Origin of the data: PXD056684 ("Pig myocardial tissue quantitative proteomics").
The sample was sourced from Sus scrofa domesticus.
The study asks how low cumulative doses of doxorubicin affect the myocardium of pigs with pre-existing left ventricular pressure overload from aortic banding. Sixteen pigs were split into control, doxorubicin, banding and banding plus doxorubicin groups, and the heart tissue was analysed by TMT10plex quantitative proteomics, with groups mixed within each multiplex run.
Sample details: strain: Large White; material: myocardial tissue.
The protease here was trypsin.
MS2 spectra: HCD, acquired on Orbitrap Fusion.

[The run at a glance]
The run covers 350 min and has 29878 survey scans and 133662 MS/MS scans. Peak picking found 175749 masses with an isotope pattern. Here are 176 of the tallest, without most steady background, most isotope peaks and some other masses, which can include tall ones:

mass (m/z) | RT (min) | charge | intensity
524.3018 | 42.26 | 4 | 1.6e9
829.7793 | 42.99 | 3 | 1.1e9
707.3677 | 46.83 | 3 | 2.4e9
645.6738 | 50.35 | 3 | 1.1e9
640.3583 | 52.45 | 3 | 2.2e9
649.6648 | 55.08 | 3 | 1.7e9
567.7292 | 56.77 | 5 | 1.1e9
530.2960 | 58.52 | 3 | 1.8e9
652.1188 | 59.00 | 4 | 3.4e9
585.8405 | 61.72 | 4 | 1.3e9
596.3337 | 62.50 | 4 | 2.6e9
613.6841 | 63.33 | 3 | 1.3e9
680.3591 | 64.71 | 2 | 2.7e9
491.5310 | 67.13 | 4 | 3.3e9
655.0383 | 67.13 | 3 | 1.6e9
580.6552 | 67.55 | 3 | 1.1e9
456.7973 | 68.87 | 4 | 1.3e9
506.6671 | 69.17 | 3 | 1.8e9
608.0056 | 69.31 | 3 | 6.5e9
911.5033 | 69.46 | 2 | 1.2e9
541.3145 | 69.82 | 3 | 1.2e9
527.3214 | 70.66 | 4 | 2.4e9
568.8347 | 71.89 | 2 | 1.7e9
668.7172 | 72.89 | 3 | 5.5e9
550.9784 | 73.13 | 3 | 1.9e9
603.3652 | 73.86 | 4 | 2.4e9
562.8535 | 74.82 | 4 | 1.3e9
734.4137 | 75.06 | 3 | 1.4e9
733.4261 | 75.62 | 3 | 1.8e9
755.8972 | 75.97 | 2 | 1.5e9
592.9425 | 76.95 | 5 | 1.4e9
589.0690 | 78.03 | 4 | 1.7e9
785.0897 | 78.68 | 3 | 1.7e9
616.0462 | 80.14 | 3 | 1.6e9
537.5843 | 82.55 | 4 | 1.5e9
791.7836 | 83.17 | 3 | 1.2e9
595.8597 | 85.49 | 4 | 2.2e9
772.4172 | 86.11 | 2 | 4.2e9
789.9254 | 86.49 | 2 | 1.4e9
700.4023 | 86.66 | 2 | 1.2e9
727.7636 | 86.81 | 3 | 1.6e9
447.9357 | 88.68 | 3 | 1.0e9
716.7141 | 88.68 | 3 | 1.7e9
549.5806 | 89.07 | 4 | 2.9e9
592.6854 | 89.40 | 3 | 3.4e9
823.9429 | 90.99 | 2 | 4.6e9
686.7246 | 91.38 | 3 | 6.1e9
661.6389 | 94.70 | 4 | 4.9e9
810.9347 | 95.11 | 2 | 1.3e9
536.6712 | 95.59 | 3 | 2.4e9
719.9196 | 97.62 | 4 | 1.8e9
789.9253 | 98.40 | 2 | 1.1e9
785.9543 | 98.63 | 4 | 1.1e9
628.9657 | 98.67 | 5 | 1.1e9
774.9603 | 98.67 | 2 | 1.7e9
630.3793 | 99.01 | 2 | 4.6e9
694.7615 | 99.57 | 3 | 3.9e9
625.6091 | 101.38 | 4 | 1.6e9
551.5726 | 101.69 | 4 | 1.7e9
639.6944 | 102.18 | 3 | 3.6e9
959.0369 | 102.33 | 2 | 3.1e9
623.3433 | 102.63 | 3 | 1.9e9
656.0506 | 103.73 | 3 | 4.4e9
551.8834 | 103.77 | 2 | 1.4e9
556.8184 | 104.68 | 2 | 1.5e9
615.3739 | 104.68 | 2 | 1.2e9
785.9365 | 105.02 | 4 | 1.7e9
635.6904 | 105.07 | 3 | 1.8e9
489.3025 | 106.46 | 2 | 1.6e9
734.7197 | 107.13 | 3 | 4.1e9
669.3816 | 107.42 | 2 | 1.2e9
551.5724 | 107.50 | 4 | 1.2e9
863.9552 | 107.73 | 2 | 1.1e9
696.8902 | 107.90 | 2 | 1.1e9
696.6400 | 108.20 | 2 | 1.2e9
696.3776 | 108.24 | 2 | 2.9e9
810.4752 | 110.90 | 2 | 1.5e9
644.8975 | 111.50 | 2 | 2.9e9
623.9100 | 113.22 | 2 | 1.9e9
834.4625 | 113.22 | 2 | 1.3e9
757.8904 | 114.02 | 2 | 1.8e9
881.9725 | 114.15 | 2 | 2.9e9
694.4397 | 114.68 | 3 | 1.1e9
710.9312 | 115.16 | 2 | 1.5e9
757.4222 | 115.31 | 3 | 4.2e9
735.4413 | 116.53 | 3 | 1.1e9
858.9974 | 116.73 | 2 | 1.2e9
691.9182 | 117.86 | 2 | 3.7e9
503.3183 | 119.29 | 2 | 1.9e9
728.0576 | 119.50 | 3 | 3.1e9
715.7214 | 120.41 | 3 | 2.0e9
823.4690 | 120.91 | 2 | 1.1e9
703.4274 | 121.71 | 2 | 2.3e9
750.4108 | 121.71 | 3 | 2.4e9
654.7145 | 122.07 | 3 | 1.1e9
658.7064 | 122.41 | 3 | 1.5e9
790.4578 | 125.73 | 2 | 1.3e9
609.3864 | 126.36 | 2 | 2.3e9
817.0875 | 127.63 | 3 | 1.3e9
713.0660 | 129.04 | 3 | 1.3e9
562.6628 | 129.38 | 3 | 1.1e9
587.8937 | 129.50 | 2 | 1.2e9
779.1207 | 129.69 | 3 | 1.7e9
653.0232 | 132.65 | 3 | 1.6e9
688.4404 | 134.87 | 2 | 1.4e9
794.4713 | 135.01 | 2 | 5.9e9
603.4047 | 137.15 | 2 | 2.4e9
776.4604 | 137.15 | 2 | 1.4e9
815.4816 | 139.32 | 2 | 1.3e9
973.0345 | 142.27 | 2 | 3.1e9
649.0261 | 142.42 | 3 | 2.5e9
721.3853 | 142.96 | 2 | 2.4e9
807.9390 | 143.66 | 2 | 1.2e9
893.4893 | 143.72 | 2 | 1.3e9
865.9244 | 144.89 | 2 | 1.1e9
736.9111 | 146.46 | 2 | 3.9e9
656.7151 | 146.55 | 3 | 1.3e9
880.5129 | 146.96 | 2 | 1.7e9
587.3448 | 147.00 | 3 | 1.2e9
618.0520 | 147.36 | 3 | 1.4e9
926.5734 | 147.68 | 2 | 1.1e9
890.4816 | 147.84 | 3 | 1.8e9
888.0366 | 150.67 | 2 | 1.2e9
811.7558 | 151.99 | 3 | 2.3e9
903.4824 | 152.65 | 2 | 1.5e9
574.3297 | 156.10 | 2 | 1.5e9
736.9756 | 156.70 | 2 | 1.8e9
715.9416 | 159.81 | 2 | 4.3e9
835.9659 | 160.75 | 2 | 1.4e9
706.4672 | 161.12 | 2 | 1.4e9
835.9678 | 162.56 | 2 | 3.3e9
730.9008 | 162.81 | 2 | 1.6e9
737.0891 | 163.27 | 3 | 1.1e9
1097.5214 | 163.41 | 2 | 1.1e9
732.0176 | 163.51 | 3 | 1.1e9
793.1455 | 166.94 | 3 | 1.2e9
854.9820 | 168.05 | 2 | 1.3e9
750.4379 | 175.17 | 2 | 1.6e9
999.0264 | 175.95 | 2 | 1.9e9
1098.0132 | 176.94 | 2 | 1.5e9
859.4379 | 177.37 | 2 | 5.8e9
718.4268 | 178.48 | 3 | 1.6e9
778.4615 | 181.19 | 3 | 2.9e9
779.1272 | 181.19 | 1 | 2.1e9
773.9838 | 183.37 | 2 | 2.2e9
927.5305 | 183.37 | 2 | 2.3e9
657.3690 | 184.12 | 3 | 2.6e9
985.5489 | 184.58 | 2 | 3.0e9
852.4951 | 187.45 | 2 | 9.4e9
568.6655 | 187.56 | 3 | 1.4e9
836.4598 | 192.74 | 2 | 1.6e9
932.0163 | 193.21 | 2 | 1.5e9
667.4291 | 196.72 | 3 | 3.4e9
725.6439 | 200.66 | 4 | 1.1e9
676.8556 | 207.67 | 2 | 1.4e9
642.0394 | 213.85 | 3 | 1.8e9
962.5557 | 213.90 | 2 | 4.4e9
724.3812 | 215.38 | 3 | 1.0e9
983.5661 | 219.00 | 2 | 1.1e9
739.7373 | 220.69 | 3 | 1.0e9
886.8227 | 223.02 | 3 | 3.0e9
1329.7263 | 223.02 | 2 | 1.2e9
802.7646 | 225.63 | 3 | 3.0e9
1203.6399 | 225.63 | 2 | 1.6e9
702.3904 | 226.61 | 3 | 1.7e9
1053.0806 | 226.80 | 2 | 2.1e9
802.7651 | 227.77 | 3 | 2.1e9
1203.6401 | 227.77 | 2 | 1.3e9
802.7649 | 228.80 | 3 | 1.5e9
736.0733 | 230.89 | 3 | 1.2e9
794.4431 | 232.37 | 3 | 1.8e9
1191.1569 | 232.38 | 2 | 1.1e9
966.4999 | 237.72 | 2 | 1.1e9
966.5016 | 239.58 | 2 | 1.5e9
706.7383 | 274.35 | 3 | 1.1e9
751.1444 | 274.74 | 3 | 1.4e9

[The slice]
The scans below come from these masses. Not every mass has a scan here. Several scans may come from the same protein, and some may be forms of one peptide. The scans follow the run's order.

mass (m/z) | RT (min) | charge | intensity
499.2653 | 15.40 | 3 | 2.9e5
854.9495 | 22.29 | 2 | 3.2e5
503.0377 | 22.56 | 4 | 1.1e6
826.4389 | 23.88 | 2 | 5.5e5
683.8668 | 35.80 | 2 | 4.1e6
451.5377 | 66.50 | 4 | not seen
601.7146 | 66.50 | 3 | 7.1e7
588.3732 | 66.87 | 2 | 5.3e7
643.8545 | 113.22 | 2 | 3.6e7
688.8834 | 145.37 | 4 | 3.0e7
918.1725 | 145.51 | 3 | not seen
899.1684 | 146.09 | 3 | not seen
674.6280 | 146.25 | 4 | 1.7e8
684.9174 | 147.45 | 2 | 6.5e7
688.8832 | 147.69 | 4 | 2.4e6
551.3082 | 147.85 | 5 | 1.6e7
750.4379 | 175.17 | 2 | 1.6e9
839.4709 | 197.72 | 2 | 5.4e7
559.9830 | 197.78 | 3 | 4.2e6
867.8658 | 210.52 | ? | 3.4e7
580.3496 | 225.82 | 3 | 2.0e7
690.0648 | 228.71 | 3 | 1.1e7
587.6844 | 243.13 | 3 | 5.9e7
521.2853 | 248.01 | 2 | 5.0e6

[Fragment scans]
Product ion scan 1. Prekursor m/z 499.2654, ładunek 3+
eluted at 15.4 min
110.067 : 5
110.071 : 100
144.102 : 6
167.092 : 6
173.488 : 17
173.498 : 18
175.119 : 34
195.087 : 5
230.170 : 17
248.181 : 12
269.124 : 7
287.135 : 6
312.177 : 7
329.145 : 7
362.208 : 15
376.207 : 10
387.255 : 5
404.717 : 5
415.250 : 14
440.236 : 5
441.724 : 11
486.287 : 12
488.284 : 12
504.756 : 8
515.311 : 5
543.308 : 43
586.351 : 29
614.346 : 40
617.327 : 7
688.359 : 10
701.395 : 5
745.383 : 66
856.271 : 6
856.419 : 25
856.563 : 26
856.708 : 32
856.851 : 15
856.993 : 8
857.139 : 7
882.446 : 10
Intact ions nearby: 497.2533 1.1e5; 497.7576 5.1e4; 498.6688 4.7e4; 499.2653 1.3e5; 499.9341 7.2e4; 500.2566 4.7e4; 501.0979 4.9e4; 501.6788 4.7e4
Peak assignments: imm(H) 110.071; HG-CO internal 167.092; y1 175.119; HG internal 195.087; tag ion 230.170; y2-NH3 287.135; GAEA internal 329.145; b6^2 376.207; a2 387.255; b7^2 404.717; b2 415.250; b8^2 440.236; y8^2 441.724; b3 486.287; y4 488.284; b9^2 504.756; a4 515.311; b4 543.308; a5 586.351; b5 614.346; y5 617.327; y6 688.359; y7 745.383; y8 882.446
Best match: (+229.16)-GQAGAHGAEALER - 0.99
From: Hemoglobin subunit alpha (HBA, P01965) (or a close relative)

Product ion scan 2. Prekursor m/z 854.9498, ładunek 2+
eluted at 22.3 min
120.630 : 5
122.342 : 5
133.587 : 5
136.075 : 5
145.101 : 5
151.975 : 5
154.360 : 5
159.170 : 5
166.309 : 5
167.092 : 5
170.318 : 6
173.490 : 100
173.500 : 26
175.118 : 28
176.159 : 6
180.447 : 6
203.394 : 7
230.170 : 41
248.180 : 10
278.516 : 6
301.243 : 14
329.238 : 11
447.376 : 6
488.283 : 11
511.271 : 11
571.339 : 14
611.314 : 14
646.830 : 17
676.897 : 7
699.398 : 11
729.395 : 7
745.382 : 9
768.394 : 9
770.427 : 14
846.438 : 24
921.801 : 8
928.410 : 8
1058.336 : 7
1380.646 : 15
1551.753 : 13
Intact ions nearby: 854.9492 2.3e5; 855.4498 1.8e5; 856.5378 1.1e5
Relative to scan 1, the neutral mass is about 213.11 Da heavier. Shared peaks include that scan's y1, y4 and y7. Moved by the same mass, divided by the ion's charge: scan 1's b3 to 699.398 (b6 here), b7^2 to 511.271 (b9^2 here), b9^2 to 611.314 (b11^2 here).
Peak assignments: y1 175.118; tag ion 230.170; a1 301.243; b1 329.238; y4 488.283; b9^2 511.271; b4 571.339; b11^2 611.314; b12^2 646.830; b6 699.398; y7 745.382; precursor-NH3^2 846.438
Best match: (+229.16)-VGGQAGAH(+57.02)GAEALER - 0.75; else none of these - 0.25
From: Hemoglobin subunit alpha (HBA, P01965) (or a close relative), if the peptide is right

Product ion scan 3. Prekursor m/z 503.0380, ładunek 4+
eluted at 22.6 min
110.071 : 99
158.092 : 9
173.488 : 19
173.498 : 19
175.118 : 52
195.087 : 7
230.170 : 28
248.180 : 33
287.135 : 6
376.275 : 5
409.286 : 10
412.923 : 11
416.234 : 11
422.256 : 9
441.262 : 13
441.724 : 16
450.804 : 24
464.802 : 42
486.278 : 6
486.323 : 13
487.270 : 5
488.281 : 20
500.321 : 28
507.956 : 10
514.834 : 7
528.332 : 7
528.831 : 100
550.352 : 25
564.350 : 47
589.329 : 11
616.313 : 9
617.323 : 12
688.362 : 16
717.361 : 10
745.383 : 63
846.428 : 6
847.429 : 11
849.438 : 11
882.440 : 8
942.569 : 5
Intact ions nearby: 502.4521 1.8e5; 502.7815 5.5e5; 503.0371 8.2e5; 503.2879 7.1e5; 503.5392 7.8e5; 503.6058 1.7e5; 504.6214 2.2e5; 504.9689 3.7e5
Relative to scan 1, the neutral mass is about 513.35 Da heavier. Shared peaks include that scan's y1, y4, y5, y6, y7, y8 and y8^2.
Peak assignments: imm(H) 110.071; y1-NH3 158.092; y1 175.118; HG internal 195.087; tag ion 230.170; y2-NH3 287.135; b9^3 422.256; b10^3 441.262; y8^2 441.724; b5^2 464.802; y4 488.281; b6^2 500.321; b12^3 507.956; b7^2 528.831; b8^2 564.350; y5 617.323; y6 688.362; y7 745.383; y8 882.440
Best match: (+229.16)-K(+229.16)VGGQAGAHGAEALER - 0.99
From: Hemoglobin subunit alpha (HBA, P01965) (or a close relative)

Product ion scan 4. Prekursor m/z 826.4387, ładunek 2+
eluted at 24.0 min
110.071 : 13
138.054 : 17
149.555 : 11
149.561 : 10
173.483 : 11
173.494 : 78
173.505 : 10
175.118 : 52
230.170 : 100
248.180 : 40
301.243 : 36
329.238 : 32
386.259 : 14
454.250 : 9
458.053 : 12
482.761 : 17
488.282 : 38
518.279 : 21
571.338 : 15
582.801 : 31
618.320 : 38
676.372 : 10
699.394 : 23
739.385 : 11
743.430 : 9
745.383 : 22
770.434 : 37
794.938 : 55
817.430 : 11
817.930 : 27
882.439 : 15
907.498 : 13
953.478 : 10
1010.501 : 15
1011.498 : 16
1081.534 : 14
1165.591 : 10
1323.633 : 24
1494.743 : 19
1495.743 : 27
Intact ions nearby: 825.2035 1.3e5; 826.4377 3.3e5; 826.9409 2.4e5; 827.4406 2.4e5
Relative to scan 1, this peptide measures about 156.09 Da heavier. The peaks in common include that scan's y1, y4, y7 and y8. Shifted by that mass, divided by the ion's charge: scan 1's b2 to 571.338 (b4 here), b4 to 699.394 (b6 here), b5 to 770.434 (b7 here), b6^2 to 454.250 (b8^2 here), b7^2 to 482.761 (b9^2 here).
Peak assignments: imm(H) 110.071; y1 175.118; tag ion 230.170; a1 301.243; b1 329.238; b2 386.259; b8^2 454.250; b9^2 482.761; y4 488.282; b10^2 518.279; b4 571.338; b11^2 582.801; b12^2 618.320; b6 699.394; b14^2 739.385; y7 745.383; b7 770.434; precursor-H2O^2 817.430; precursor-NH3^2 817.930; y8 882.439; b8 907.498; y9 953.478; y10 1010.501; y10 iso1 1011.498; y11 1081.534; y14 1323.633
Best match: (+229.16)-VGGQAGAHGAEALER - 0.99
From: Hemoglobin subunit alpha (HBA, P01965) (or a close relative)

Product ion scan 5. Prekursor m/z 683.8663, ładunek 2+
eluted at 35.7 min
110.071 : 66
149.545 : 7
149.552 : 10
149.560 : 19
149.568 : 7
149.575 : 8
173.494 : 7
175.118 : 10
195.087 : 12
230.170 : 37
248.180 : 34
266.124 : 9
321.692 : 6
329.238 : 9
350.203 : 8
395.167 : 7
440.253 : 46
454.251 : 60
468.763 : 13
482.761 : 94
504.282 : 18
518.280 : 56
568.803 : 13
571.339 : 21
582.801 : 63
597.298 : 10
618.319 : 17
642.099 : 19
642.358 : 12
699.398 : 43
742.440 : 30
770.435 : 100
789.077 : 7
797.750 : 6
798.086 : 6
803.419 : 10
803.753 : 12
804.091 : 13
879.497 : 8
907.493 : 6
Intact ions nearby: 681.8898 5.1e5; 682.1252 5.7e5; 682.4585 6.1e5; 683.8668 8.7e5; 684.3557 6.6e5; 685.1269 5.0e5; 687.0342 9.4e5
Compared with scan 4, the neutral mass is about 285.14 Da lighter. Shared peaks include that scan's b6, b7, b8, b8^2, b9^2, b10^2, b11^2 and b12^2. Moved by the same mass: that scan's y8 to 597.298 (y6 here).
Peak assignments: imm(H) 110.071; HG internal 195.087; tag ion 230.170; GAH internal 266.124; b1 329.238; HGAE internal 395.167; b8^2 454.251; b9^2 482.761; b10^2 518.280; b4 571.339; b11^2 582.801; y6 597.298; b12^2 618.319; b6 699.398; a7 742.440; b7 770.435; a8 879.497; b8 907.493
Best match: (+229.16)-VGGQAGAHGAEAL - 0.99
From: Hemoglobin subunit alpha (HBA, P01965) (or a close relative)

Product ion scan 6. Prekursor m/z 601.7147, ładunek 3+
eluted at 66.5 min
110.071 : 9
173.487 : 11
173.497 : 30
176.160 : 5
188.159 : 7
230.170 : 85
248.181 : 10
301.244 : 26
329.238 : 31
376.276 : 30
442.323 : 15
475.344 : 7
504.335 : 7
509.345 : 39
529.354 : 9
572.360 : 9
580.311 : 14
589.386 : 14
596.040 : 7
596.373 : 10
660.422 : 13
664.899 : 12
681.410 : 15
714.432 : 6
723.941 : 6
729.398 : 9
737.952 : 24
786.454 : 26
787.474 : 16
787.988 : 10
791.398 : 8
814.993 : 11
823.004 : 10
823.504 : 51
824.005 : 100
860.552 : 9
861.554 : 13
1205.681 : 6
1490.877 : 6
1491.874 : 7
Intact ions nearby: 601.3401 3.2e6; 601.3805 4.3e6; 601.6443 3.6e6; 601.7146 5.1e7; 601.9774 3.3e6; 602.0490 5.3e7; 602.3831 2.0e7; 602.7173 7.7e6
Peak assignments: tag ion 230.170; a1 301.244; b1 329.238; y1 376.276; b2 442.323; y2 475.344; y5^2 509.345; b3 529.354; b7^2 572.360; y3 589.386; precursor-NH3^3 596.040; precursor-NH3^3 iso1 596.373; y4 660.422; b9^2 664.899; y9^2 681.410; b10^2 714.432; y10^2 737.952; b6 786.454
Best match: (+229.16)-VLSAADK(+229.16)ANVK(+229.16) - 0.99
From: Hemoglobin subunit alpha (HBA, P01965) (or a close relative)

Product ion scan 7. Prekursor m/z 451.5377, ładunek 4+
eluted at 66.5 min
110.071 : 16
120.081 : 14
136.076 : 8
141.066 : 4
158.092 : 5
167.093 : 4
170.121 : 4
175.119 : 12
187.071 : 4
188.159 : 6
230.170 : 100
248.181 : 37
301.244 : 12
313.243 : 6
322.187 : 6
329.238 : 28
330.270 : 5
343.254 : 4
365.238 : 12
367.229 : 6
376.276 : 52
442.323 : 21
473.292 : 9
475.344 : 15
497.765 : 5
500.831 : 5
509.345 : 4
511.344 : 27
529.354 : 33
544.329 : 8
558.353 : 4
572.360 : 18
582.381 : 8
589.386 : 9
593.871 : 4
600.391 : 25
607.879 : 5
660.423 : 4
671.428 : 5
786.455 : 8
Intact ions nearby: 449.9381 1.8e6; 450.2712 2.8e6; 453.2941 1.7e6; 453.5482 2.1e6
The same neutral mass as scan 6, in a different charge state and at about the same time. The peaks in common include that scan's b3, b6, b7^2, y1, y2, y3, y4 and y5^2.
Peak assignments: AD internal 187.071; tag ion 230.170; a1 301.244; b1 329.238; y1 376.276; b2 442.323; DK(+229.16) internal 473.292; y2 475.344; y5-NH3^2 500.831; y5^2 509.345; b3-H2O 511.344; b3 529.354; ADK(+229.16) internal 544.329; b7^2 572.360; b4-H2O 582.381; y3 589.386; b4 600.391; b8^2 607.879; y4 660.423; b5 671.428; b6 786.455
Best match: (+229.16)-VLSAADK(+229.16)ANVK(+229.16) - 0.99
From: Hemoglobin subunit alpha (HBA, P01965) (or a close relative)

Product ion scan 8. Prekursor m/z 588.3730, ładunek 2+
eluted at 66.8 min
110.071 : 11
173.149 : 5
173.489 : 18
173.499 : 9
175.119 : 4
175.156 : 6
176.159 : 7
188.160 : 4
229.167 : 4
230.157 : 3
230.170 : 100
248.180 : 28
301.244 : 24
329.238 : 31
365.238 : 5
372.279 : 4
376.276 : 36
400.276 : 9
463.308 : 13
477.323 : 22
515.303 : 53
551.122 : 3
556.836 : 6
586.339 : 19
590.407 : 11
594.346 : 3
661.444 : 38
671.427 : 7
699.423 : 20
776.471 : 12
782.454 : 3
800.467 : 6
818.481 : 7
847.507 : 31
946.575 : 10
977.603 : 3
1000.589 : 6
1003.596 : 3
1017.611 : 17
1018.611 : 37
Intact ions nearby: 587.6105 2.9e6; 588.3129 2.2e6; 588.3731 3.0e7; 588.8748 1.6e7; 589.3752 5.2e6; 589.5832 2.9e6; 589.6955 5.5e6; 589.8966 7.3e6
Peak assignments: tag ion 230.170; a1 301.244; b1 329.238; a2 372.279; y1 376.276; b2 400.276; y2 477.323; b3 515.303; b4 586.339; y3 590.407; y4 661.444; a5 671.427; b5 699.423; y5 776.471; b6-H2O 782.454; b6 800.467; y6 847.507
Best match: (+229.16)-VADALTK(+229.16) - 0.99
From: Hemoglobin subunit alpha (HBA, P01965) (or a close relative)

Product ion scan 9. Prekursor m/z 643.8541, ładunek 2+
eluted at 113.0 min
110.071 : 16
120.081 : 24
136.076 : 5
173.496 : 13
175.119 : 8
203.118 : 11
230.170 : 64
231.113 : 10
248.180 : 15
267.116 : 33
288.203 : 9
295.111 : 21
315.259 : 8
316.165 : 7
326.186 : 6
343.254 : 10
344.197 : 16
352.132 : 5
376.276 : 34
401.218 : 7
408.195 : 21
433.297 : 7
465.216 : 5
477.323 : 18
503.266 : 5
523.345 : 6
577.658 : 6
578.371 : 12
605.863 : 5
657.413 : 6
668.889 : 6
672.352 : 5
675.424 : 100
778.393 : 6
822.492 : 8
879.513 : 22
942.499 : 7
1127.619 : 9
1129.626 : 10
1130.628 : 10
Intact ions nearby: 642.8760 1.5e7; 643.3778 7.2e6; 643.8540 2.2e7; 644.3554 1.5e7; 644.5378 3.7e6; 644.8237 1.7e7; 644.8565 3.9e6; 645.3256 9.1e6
Peak assignments: imm(F) 120.081; tag ion 230.170; b2-CH4SO 231.113; a2 267.116; b2 295.111; b3-CH4SO 344.197; y1 376.276; b4-CH4SO 401.218; b3 408.195; b4 465.216; y2 477.323; y3 578.371; y4-H2O 657.413; y4 675.424; y5 822.492; y6 879.513
Best match: M(+15.99)FLGFPTTK(+229.16) - 0.99
From: Hemoglobin subunit alpha (HBA, P01965) (or a close relative)

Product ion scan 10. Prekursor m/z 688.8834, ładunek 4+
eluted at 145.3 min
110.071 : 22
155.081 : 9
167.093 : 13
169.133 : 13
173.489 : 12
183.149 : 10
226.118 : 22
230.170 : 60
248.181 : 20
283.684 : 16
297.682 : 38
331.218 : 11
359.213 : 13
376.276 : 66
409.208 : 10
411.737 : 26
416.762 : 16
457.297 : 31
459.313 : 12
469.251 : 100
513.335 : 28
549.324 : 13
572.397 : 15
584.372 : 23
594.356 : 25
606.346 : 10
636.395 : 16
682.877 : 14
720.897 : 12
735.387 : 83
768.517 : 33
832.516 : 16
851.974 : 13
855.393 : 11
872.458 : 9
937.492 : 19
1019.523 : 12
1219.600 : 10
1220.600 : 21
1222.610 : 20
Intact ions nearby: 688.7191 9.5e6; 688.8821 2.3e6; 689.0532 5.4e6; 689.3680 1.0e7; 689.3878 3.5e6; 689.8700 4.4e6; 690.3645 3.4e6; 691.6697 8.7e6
Peak assignments: imm(H) 110.071; PG internal 155.081; PGA internal 226.118; tag ion 230.170; b4^2 297.682; y1 376.276; b6^2 411.737; b3 457.297; b7^2 469.251; y2 513.335; y3 584.372; b4 594.356; y10^2 682.877; y14^2 851.974; b7 937.492
Best match: (+229.16)-AVGHLDDLPGALSALSDLH(+57.02)AHK(+229.16) - 0.35; else none of these - 0.65
From: Hemoglobin subunit alpha (HBA, P01965) (or a close relative), if the peptide is right

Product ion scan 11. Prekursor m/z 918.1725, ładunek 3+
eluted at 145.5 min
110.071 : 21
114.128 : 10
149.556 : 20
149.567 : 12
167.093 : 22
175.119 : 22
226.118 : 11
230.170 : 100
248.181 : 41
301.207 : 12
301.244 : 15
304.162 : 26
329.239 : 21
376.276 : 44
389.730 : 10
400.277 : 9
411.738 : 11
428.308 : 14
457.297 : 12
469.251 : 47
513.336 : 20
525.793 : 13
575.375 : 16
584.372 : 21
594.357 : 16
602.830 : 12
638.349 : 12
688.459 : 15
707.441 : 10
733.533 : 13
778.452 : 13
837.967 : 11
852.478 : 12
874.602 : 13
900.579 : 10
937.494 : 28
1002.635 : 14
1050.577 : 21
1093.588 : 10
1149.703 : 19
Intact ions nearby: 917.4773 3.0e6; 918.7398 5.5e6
Peak assignments: imm(H) 110.071; PGA internal 226.118; tag ion 230.170; b1 301.207; y1 376.276; y4^2 389.730; b2 400.277; b6^2 411.738; b3 457.297; b7^2 469.251; y2 513.336; b8^2 525.793; y3 584.372; b4 594.357; b10^2 602.830; b11^2 638.349; b5 707.441; y4 778.452; b7 937.494; b8 1050.577; y7 1093.588
Best match: (+229.16)-AVGHLDDLPGALSALSDLH(+57.02)AHK(+229.16) - 0.75; else none of these - 0.25
From: Hemoglobin subunit alpha (HBA, P01965) (or a close relative), if the peptide is right

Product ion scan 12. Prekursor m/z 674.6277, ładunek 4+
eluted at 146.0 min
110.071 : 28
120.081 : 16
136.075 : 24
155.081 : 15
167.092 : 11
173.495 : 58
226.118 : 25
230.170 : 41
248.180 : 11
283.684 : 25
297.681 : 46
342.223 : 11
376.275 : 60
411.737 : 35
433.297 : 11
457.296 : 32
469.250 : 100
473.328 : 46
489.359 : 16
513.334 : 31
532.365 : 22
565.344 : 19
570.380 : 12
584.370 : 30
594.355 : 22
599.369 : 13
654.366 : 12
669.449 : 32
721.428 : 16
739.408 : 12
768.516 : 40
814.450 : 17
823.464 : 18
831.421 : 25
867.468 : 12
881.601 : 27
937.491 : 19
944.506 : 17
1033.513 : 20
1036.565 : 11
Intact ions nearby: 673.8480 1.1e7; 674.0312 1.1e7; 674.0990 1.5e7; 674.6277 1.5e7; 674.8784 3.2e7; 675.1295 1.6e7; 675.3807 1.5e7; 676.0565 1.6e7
Peak assignments: imm(H) 110.071; PG internal 155.081; PGA internal 226.118; tag ion 230.170; b4^2 297.681; y1 376.275; b6^2 411.737; b3 457.296; b7^2 469.250; y2 513.334; y3 584.370; b4 594.355; y10^2 654.366; y4 721.428; y14-H2O^2 814.450; y14^2 823.464; b7 937.491; y7 1036.565
Best match: (+229.16)-AVGHLDDLPGALSALSDLHAHK(+229.16) - 0.99
From: Hemoglobin subunit alpha (HBA, P01965) (or a close relative)

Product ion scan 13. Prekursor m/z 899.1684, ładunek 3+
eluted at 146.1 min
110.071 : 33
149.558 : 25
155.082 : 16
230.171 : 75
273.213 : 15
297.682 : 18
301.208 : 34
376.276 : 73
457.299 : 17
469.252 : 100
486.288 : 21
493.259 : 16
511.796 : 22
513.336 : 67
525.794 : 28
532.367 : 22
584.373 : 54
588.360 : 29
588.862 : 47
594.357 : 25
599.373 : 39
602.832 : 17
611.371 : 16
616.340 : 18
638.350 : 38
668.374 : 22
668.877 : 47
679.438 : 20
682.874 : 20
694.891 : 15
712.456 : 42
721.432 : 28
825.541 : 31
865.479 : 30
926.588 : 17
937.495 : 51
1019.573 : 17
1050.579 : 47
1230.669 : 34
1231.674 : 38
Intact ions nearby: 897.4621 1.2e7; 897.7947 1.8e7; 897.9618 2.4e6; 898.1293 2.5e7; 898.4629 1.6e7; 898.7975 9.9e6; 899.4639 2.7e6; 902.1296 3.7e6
The same neutral mass as scan 12, in a different charge state and at about the same time. Shared peaks include scan 12's b4, b4^2, b7, b7^2, y1, y2, y3 and y4.
Peak assignments: imm(H) 110.071; PG internal 155.082; tag ion 230.171; a1 273.213; b4^2 297.682; b1 301.208; y1 376.276; b3 457.299; b7^2 469.252; y2 513.336; b8^2 525.794; y3 584.373; b4 594.357; b10^2 602.832; b11^2 638.350; b12^2 694.891; y4 721.432; b7 937.495; b8 1050.579
Best match: (+229.16)-AVGHLDDLPGALSALSDLHAHK(+229.16) - 0.99
From: Hemoglobin subunit alpha (HBA, P01965) (or a close relative)

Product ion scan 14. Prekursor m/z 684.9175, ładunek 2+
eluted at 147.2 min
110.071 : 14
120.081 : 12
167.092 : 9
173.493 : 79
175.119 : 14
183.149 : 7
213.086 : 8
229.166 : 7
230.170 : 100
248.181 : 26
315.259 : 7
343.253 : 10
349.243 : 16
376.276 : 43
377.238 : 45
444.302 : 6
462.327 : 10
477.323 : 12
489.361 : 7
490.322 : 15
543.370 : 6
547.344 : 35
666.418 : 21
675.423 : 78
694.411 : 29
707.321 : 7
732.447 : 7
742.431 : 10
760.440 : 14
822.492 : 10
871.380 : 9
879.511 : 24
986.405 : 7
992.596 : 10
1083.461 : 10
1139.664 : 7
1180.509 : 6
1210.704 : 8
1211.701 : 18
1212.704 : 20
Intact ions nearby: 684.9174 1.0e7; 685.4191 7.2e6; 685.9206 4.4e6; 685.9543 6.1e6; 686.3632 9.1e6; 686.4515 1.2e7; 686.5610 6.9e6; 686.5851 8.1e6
Relative to scan 9, this peptide measures about 82.13 Da heavier. Shared peaks include that scan's y1, y2, y4, y5 and y6. Moved by the same mass: scan 9's b2 to 377.238 (b1 here), b3 to 490.322 (b2 here), b4 to 547.344 (b3 here).
Peak assignments: imm(F) 120.081; tag ion 230.170; a1 349.243; y1 376.276; b1 377.238; a2 462.327; y2 477.323; b2 490.322; b3 547.344; a4 666.418; y4 675.423; b4 694.411; y5 822.492; y6 879.511; y7 992.596
Best match: (+229.16)-FLGFPTTK(+229.16) - 0.99
From: Hemoglobin subunit alpha (HBA, P01965) (or a close relative)

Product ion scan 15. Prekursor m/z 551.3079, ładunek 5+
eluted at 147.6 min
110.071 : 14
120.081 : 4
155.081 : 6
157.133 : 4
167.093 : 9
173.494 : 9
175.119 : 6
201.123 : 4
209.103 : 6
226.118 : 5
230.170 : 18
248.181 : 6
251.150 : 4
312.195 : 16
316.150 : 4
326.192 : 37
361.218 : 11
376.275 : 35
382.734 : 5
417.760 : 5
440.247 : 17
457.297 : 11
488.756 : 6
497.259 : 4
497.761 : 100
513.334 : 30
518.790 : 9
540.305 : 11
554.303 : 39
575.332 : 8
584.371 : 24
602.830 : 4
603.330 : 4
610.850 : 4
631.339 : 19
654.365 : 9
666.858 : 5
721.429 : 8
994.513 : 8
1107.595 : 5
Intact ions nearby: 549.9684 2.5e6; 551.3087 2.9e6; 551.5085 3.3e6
Relative to scan 13, this peptide measures about 57.02 Da heavier. Recurring here: that scan's b3, y1, y2, y3 and y4. Shifted by that mass, divided by the ion's charge: that scan's b4^2 to 326.192, b7 to 994.513, b7^2 to 497.761, b8 to 1107.595, b8^2 to 554.303.
Peak assignments: imm(H) 110.071; PG internal 155.081; LS internal 201.123; HA internal 209.103; PGA internal 226.118; tag ion 230.170; LH internal 251.150; LSD internal 316.150; b4^2 326.192; y4^2 361.218; y1 376.275; b5^2 382.734; y5^2 417.760; b6^2 440.247; b3 457.297; b7-H2O^2 488.756; b7^2 497.761; y2 513.334; y7^2 518.790; b8^2 554.303; y8^2 575.332; y3 584.371; b9^2 602.830; b9^2 iso1 603.330; y9^2 610.850; b10^2 631.339; y10^2 654.365; b11^2 666.858; y4 721.429; b7 994.513; b8 1107.595
Best match: (+229.16)-AVGH(+57.02)LDDLPGALSALSDLHAHK(+229.16) - 0.70; else none of these - 0.30
From: Hemoglobin subunit alpha (HBA, P01965) (or a close relative), if the peptide is right

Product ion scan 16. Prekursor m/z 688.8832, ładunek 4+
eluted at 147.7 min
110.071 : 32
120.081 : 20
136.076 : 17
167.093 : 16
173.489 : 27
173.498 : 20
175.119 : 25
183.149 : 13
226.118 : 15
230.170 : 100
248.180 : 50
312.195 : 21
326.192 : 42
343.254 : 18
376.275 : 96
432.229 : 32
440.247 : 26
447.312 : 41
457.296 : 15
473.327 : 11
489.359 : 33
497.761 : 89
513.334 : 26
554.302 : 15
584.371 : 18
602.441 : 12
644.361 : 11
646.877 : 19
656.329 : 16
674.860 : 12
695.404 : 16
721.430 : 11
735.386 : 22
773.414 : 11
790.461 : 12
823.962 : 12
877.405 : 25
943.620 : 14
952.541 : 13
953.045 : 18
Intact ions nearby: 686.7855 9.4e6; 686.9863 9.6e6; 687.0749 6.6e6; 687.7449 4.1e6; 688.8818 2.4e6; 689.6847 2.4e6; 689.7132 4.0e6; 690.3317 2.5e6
Peak assignments: imm(H) 110.071; PGA internal 226.118; tag ion 230.170; b4^2 326.192; y1 376.275; b6^2 440.247; b3 457.296; b7^2 497.761; y2 513.334; b8^2 554.302; y3 584.371; y4 721.430
Best match: (+229.16)-AVGH(+57.02)LDDLPGALSALSDLHAHK(+229.16) - 0.40; else none of these - 0.60
From: Hemoglobin subunit alpha (HBA, P01965) (or a close relative), if the peptide is right

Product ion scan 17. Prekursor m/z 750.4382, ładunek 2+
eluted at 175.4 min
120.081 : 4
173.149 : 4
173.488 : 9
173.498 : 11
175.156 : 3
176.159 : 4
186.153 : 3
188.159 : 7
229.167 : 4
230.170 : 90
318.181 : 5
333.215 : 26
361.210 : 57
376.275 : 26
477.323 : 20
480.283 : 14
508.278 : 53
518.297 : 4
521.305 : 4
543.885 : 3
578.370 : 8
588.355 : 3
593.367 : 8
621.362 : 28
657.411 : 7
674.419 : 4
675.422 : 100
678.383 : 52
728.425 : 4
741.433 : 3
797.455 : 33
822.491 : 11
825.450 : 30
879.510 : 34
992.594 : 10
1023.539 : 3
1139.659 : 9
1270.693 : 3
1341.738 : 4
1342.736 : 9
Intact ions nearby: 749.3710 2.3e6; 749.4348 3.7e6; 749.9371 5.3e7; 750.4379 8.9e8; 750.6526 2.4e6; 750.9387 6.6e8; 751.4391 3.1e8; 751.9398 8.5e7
Compared with scan 14, this peptide measures about 131.04 Da heavier. Shared peaks include that scan's y1, y2, y4, y5, y6 and y7. Moved by the same mass: that scan's b1 to 508.278 (b2 here), b2 to 621.362 (b3 here), b3 to 678.383 (b4 here), b4 to 825.450 (b5 here).
Peak assignments: imm(F) 120.081; tag ion 230.170; FLG internal 318.181; a1 333.215; b1 361.210; y1 376.275; y2 477.323; a2 480.283; b2 508.278; y3 578.370; a3 593.367; b3 621.362; y4-H2O 657.411; y4 675.422; b4 678.383; precursor-H2O^2 741.433; a5 797.455; y5 822.491; b5 825.450; y6 879.510; y7 992.594; y8 1139.659
Best match: (+229.16)-MFLGFPTTK(+229.16) - 0.99
From: Hemoglobin subunit alpha (HBA, P01965) (or a close relative)

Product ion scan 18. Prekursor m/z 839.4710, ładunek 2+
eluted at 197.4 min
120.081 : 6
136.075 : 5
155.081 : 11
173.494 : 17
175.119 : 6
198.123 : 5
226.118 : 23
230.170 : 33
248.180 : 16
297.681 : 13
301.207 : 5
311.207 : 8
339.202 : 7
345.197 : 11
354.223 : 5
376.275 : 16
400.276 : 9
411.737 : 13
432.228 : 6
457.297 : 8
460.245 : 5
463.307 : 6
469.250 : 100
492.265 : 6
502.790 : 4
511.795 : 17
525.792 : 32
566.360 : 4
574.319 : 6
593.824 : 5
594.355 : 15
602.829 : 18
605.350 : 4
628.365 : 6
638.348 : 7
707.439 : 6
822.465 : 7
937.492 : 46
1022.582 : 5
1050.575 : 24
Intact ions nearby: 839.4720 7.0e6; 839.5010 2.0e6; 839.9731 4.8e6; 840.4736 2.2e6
Relative to scan 12, this peptide measures about 1017.55 Da lighter. The peaks in common include scan 12's b3, b4, b7 and b7^2.
Peak assignments: PG internal 155.081; PGA internal 226.118; tag ion 230.170; b1 301.207; LPGA internal 339.202; b2 400.276; b3 457.297; b7-H2O^2 460.245; b7^2 469.250; b8^2 525.792; a4 566.360; b9^2 574.319; b10-H2O^2 593.824; b4 594.355; b10^2 602.829; y7 628.365; b11^2 638.348; b5 707.439; b6 822.465; b7 937.492; a8 1022.582; b8 1050.575
Best match: (+229.16)-AVGHLDDLPGALSAL - 0.99
From: Hemoglobin subunit alpha (HBA, P01965) (or a close relative)

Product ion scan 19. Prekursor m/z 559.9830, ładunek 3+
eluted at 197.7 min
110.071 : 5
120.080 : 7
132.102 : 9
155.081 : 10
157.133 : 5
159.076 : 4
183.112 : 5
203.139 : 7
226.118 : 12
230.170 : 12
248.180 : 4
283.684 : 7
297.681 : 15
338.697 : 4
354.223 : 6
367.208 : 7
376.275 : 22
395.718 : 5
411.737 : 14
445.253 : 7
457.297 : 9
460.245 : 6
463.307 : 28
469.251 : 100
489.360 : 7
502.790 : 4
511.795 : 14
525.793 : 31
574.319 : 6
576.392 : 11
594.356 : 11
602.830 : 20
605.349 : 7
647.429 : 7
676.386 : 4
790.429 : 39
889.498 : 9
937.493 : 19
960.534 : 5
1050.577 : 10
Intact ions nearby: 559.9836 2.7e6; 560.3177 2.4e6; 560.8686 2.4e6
The same neutral mass as scan 18, at another charge and at about the same time. The peaks in common include that scan's b3, b4, b7, b7^2, b8, b8^2, b9^2 and b10^2.
Peak assignments: imm(H) 110.071; y1 132.102; PG internal 155.081; SA internal 159.076; y2 203.139; PGA internal 226.118; tag ion 230.170; b4^2 297.681; b5^2 354.223; b6^2 411.737; b3 457.297; b7-H2O^2 460.245; b7^2 469.251; b8^2 525.793; b9^2 574.319; b4 594.356; b10^2 602.830; b7 937.493; b8 1050.577
Best match: (+229.16)-AVGHLDDLPGALSAL - 0.99
From: Hemoglobin subunit alpha (HBA, P01965) (or a close relative)

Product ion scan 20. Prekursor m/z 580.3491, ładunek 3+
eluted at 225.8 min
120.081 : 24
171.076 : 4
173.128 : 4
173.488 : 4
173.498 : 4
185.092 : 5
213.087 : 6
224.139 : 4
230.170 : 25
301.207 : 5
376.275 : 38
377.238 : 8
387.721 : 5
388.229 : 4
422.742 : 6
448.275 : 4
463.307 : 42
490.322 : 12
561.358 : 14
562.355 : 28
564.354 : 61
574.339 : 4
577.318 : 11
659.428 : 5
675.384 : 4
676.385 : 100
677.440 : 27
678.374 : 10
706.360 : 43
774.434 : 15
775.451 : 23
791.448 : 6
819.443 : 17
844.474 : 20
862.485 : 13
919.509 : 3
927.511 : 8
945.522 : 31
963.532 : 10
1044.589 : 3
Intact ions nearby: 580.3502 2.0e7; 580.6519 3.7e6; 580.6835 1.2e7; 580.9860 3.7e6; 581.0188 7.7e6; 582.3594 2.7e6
Peak assignments: imm(F) 120.081; tag ion 230.170; y1 376.275; b1 377.238; y2 463.307; b2 490.322; b3 561.358; y3 564.354; y4-H2O 659.428; b4 676.385; y4 677.440; b5 775.451; b6-H2O 844.474; b6 862.485; b7-H2O 945.522; b7 963.532; b8-H2O 1044.589
Best match: (+229.16)-FLAN(+0.98)VSTVLTSK(+229.16) - 0.99
From: Hemoglobin subunit alpha (HBA, P01965) (or a close relative)

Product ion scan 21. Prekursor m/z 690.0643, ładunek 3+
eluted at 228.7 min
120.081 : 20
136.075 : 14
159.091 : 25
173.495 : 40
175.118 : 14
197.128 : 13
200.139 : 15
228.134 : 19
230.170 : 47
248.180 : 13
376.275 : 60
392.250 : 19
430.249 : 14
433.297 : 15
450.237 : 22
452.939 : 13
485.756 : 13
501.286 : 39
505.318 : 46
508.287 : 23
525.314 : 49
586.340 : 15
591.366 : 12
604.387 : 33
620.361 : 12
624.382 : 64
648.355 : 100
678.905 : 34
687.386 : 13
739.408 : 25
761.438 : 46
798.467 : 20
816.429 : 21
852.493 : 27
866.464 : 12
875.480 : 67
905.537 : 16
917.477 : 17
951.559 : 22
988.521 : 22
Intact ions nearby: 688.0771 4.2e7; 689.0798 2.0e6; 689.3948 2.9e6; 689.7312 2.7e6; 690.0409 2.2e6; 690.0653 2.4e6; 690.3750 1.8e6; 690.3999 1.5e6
Peak assignments: imm(F) 120.081; y1 175.118; VP internal 197.128; IN-CO internal 200.139; IN internal 228.134; tag ion 230.170; b2 430.249; b3 501.286; y5-NH3 508.287; y5 525.314; a4 620.361; y6 624.382; b4 648.355; y7 739.408; b5 761.438; y8 852.493; b6 875.480; y9 951.559
Best match: (+229.16)-AEAFINLQVIDVPGPVR selected as M+1 - 0.90
From: Titin (A0A8D1CN76)

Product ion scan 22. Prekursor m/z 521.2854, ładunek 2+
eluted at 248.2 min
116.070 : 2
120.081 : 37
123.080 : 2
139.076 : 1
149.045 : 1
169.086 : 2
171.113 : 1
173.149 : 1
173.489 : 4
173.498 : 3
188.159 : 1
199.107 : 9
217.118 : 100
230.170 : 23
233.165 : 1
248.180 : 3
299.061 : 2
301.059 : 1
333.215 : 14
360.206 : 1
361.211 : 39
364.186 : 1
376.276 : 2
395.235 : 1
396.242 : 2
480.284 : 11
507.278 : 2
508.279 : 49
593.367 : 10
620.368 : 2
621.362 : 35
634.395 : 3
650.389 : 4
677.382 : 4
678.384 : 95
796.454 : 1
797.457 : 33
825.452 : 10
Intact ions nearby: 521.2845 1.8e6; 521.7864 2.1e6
Against scan 17, the neutral mass is about 458.31 Da lighter. Recurring here: scan 17's b1, b2, b3, b4 and b5. Moved by the same mass: scan 17's y4 to 217.118 (y2 here), y5 to 364.186 (y3 here).
Peak assignments: imm(F) 120.081; LG internal 171.113; y2-H2O 199.107; y2 217.118; tag ion 230.170; a1 333.215; b1 361.211; y3 364.186; a2 480.284; b2 508.279; a3 593.367; b3 621.362; a4 650.389; b4 678.384; a5 797.457; b5 825.452
Best match: (+229.16)-MFLGFPT - 0.95
From: Hemoglobin subunit alpha (HBA, P01965) (or a close relative)

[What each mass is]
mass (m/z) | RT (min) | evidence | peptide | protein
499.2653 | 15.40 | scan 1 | (+229.16)-GQAGAHGAEALER | HBA (or a close relative)
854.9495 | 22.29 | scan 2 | (+229.16)-VGGQAGAH(+57.02)GAEALER (uncertain) | HBA (or a close relative), if the peptide is right
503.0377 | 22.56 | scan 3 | (+229.16)-K(+229.16)VGGQAGAHGAEALER | HBA (or a close relative)
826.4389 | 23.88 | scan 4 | (+229.16)-VGGQAGAHGAEALER | HBA (or a close relative)
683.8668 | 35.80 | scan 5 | (+229.16)-VGGQAGAHGAEAL | HBA (or a close relative)
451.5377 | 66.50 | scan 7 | (+229.16)-VLSAADK(+229.16)ANVK(+229.16) | HBA (or a close relative)
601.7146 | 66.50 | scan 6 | (+229.16)-VLSAADK(+229.16)ANVK(+229.16) | HBA (or a close relative)
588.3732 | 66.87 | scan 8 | (+229.16)-VADALTK(+229.16) | HBA (or a close relative)
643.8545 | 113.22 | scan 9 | M(+15.99)FLGFPTTK(+229.16) | HBA (or a close relative)
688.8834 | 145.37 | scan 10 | (+229.16)-AVGHLDDLPGALSALSDLH(+57.02)AHK(+229.16) (only a guess) | HBA (or a close relative), if the peptide is right
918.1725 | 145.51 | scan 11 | (+229.16)-AVGHLDDLPGALSALSDLH(+57.02)AHK(+229.16) (uncertain) | HBA (or a close relative), if the peptide is right
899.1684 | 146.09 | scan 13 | (+229.16)-AVGHLDDLPGALSALSDLHAHK(+229.16) | HBA (or a close relative)
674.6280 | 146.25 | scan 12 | (+229.16)-AVGHLDDLPGALSALSDLHAHK(+229.16) | HBA (or a close relative)
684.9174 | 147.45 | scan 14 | (+229.16)-FLGFPTTK(+229.16) | HBA (or a close relative)
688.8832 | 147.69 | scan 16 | (+229.16)-AVGH(+57.02)LDDLPGALSALSDLHAHK(+229.16) (only a guess) | HBA (or a close relative), if the peptide is right
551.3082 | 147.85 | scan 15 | (+229.16)-AVGH(+57.02)LDDLPGALSALSDLHAHK(+229.16) (uncertain) | HBA (or a close relative), if the peptide is right
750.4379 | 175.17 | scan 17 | (+229.16)-MFLGFPTTK(+229.16) | HBA (or a close relative)
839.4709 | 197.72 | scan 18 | (+229.16)-AVGHLDDLPGALSAL | HBA (or a close relative)
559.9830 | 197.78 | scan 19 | (+229.16)-AVGHLDDLPGALSAL | HBA (or a close relative)
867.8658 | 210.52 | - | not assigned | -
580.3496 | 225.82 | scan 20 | (+229.16)-FLAN(+0.98)VSTVLTSK(+229.16) | HBA (or a close relative)
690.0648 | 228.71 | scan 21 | (+229.16)-AEAFINLQVIDVPGPVR selected as M+1 | Titin (A0A8D1CN76)
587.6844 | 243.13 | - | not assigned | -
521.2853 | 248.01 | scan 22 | (+229.16)-MFLGFPT | HBA (or a close relative)

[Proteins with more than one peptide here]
- Scans 1, 3, 4, 5, 6, 7, 8, 9, 12, 13, 14, 17, 18, 19, 20 and 22: 12 peptides of Hemoglobin subunit alpha (HBA, P01965). These scans cover residues 1-11, 16-40, 62-90 and 128-139 of its 141 residues. Scans 2, 10, 11, 15 and 16 may belong here too.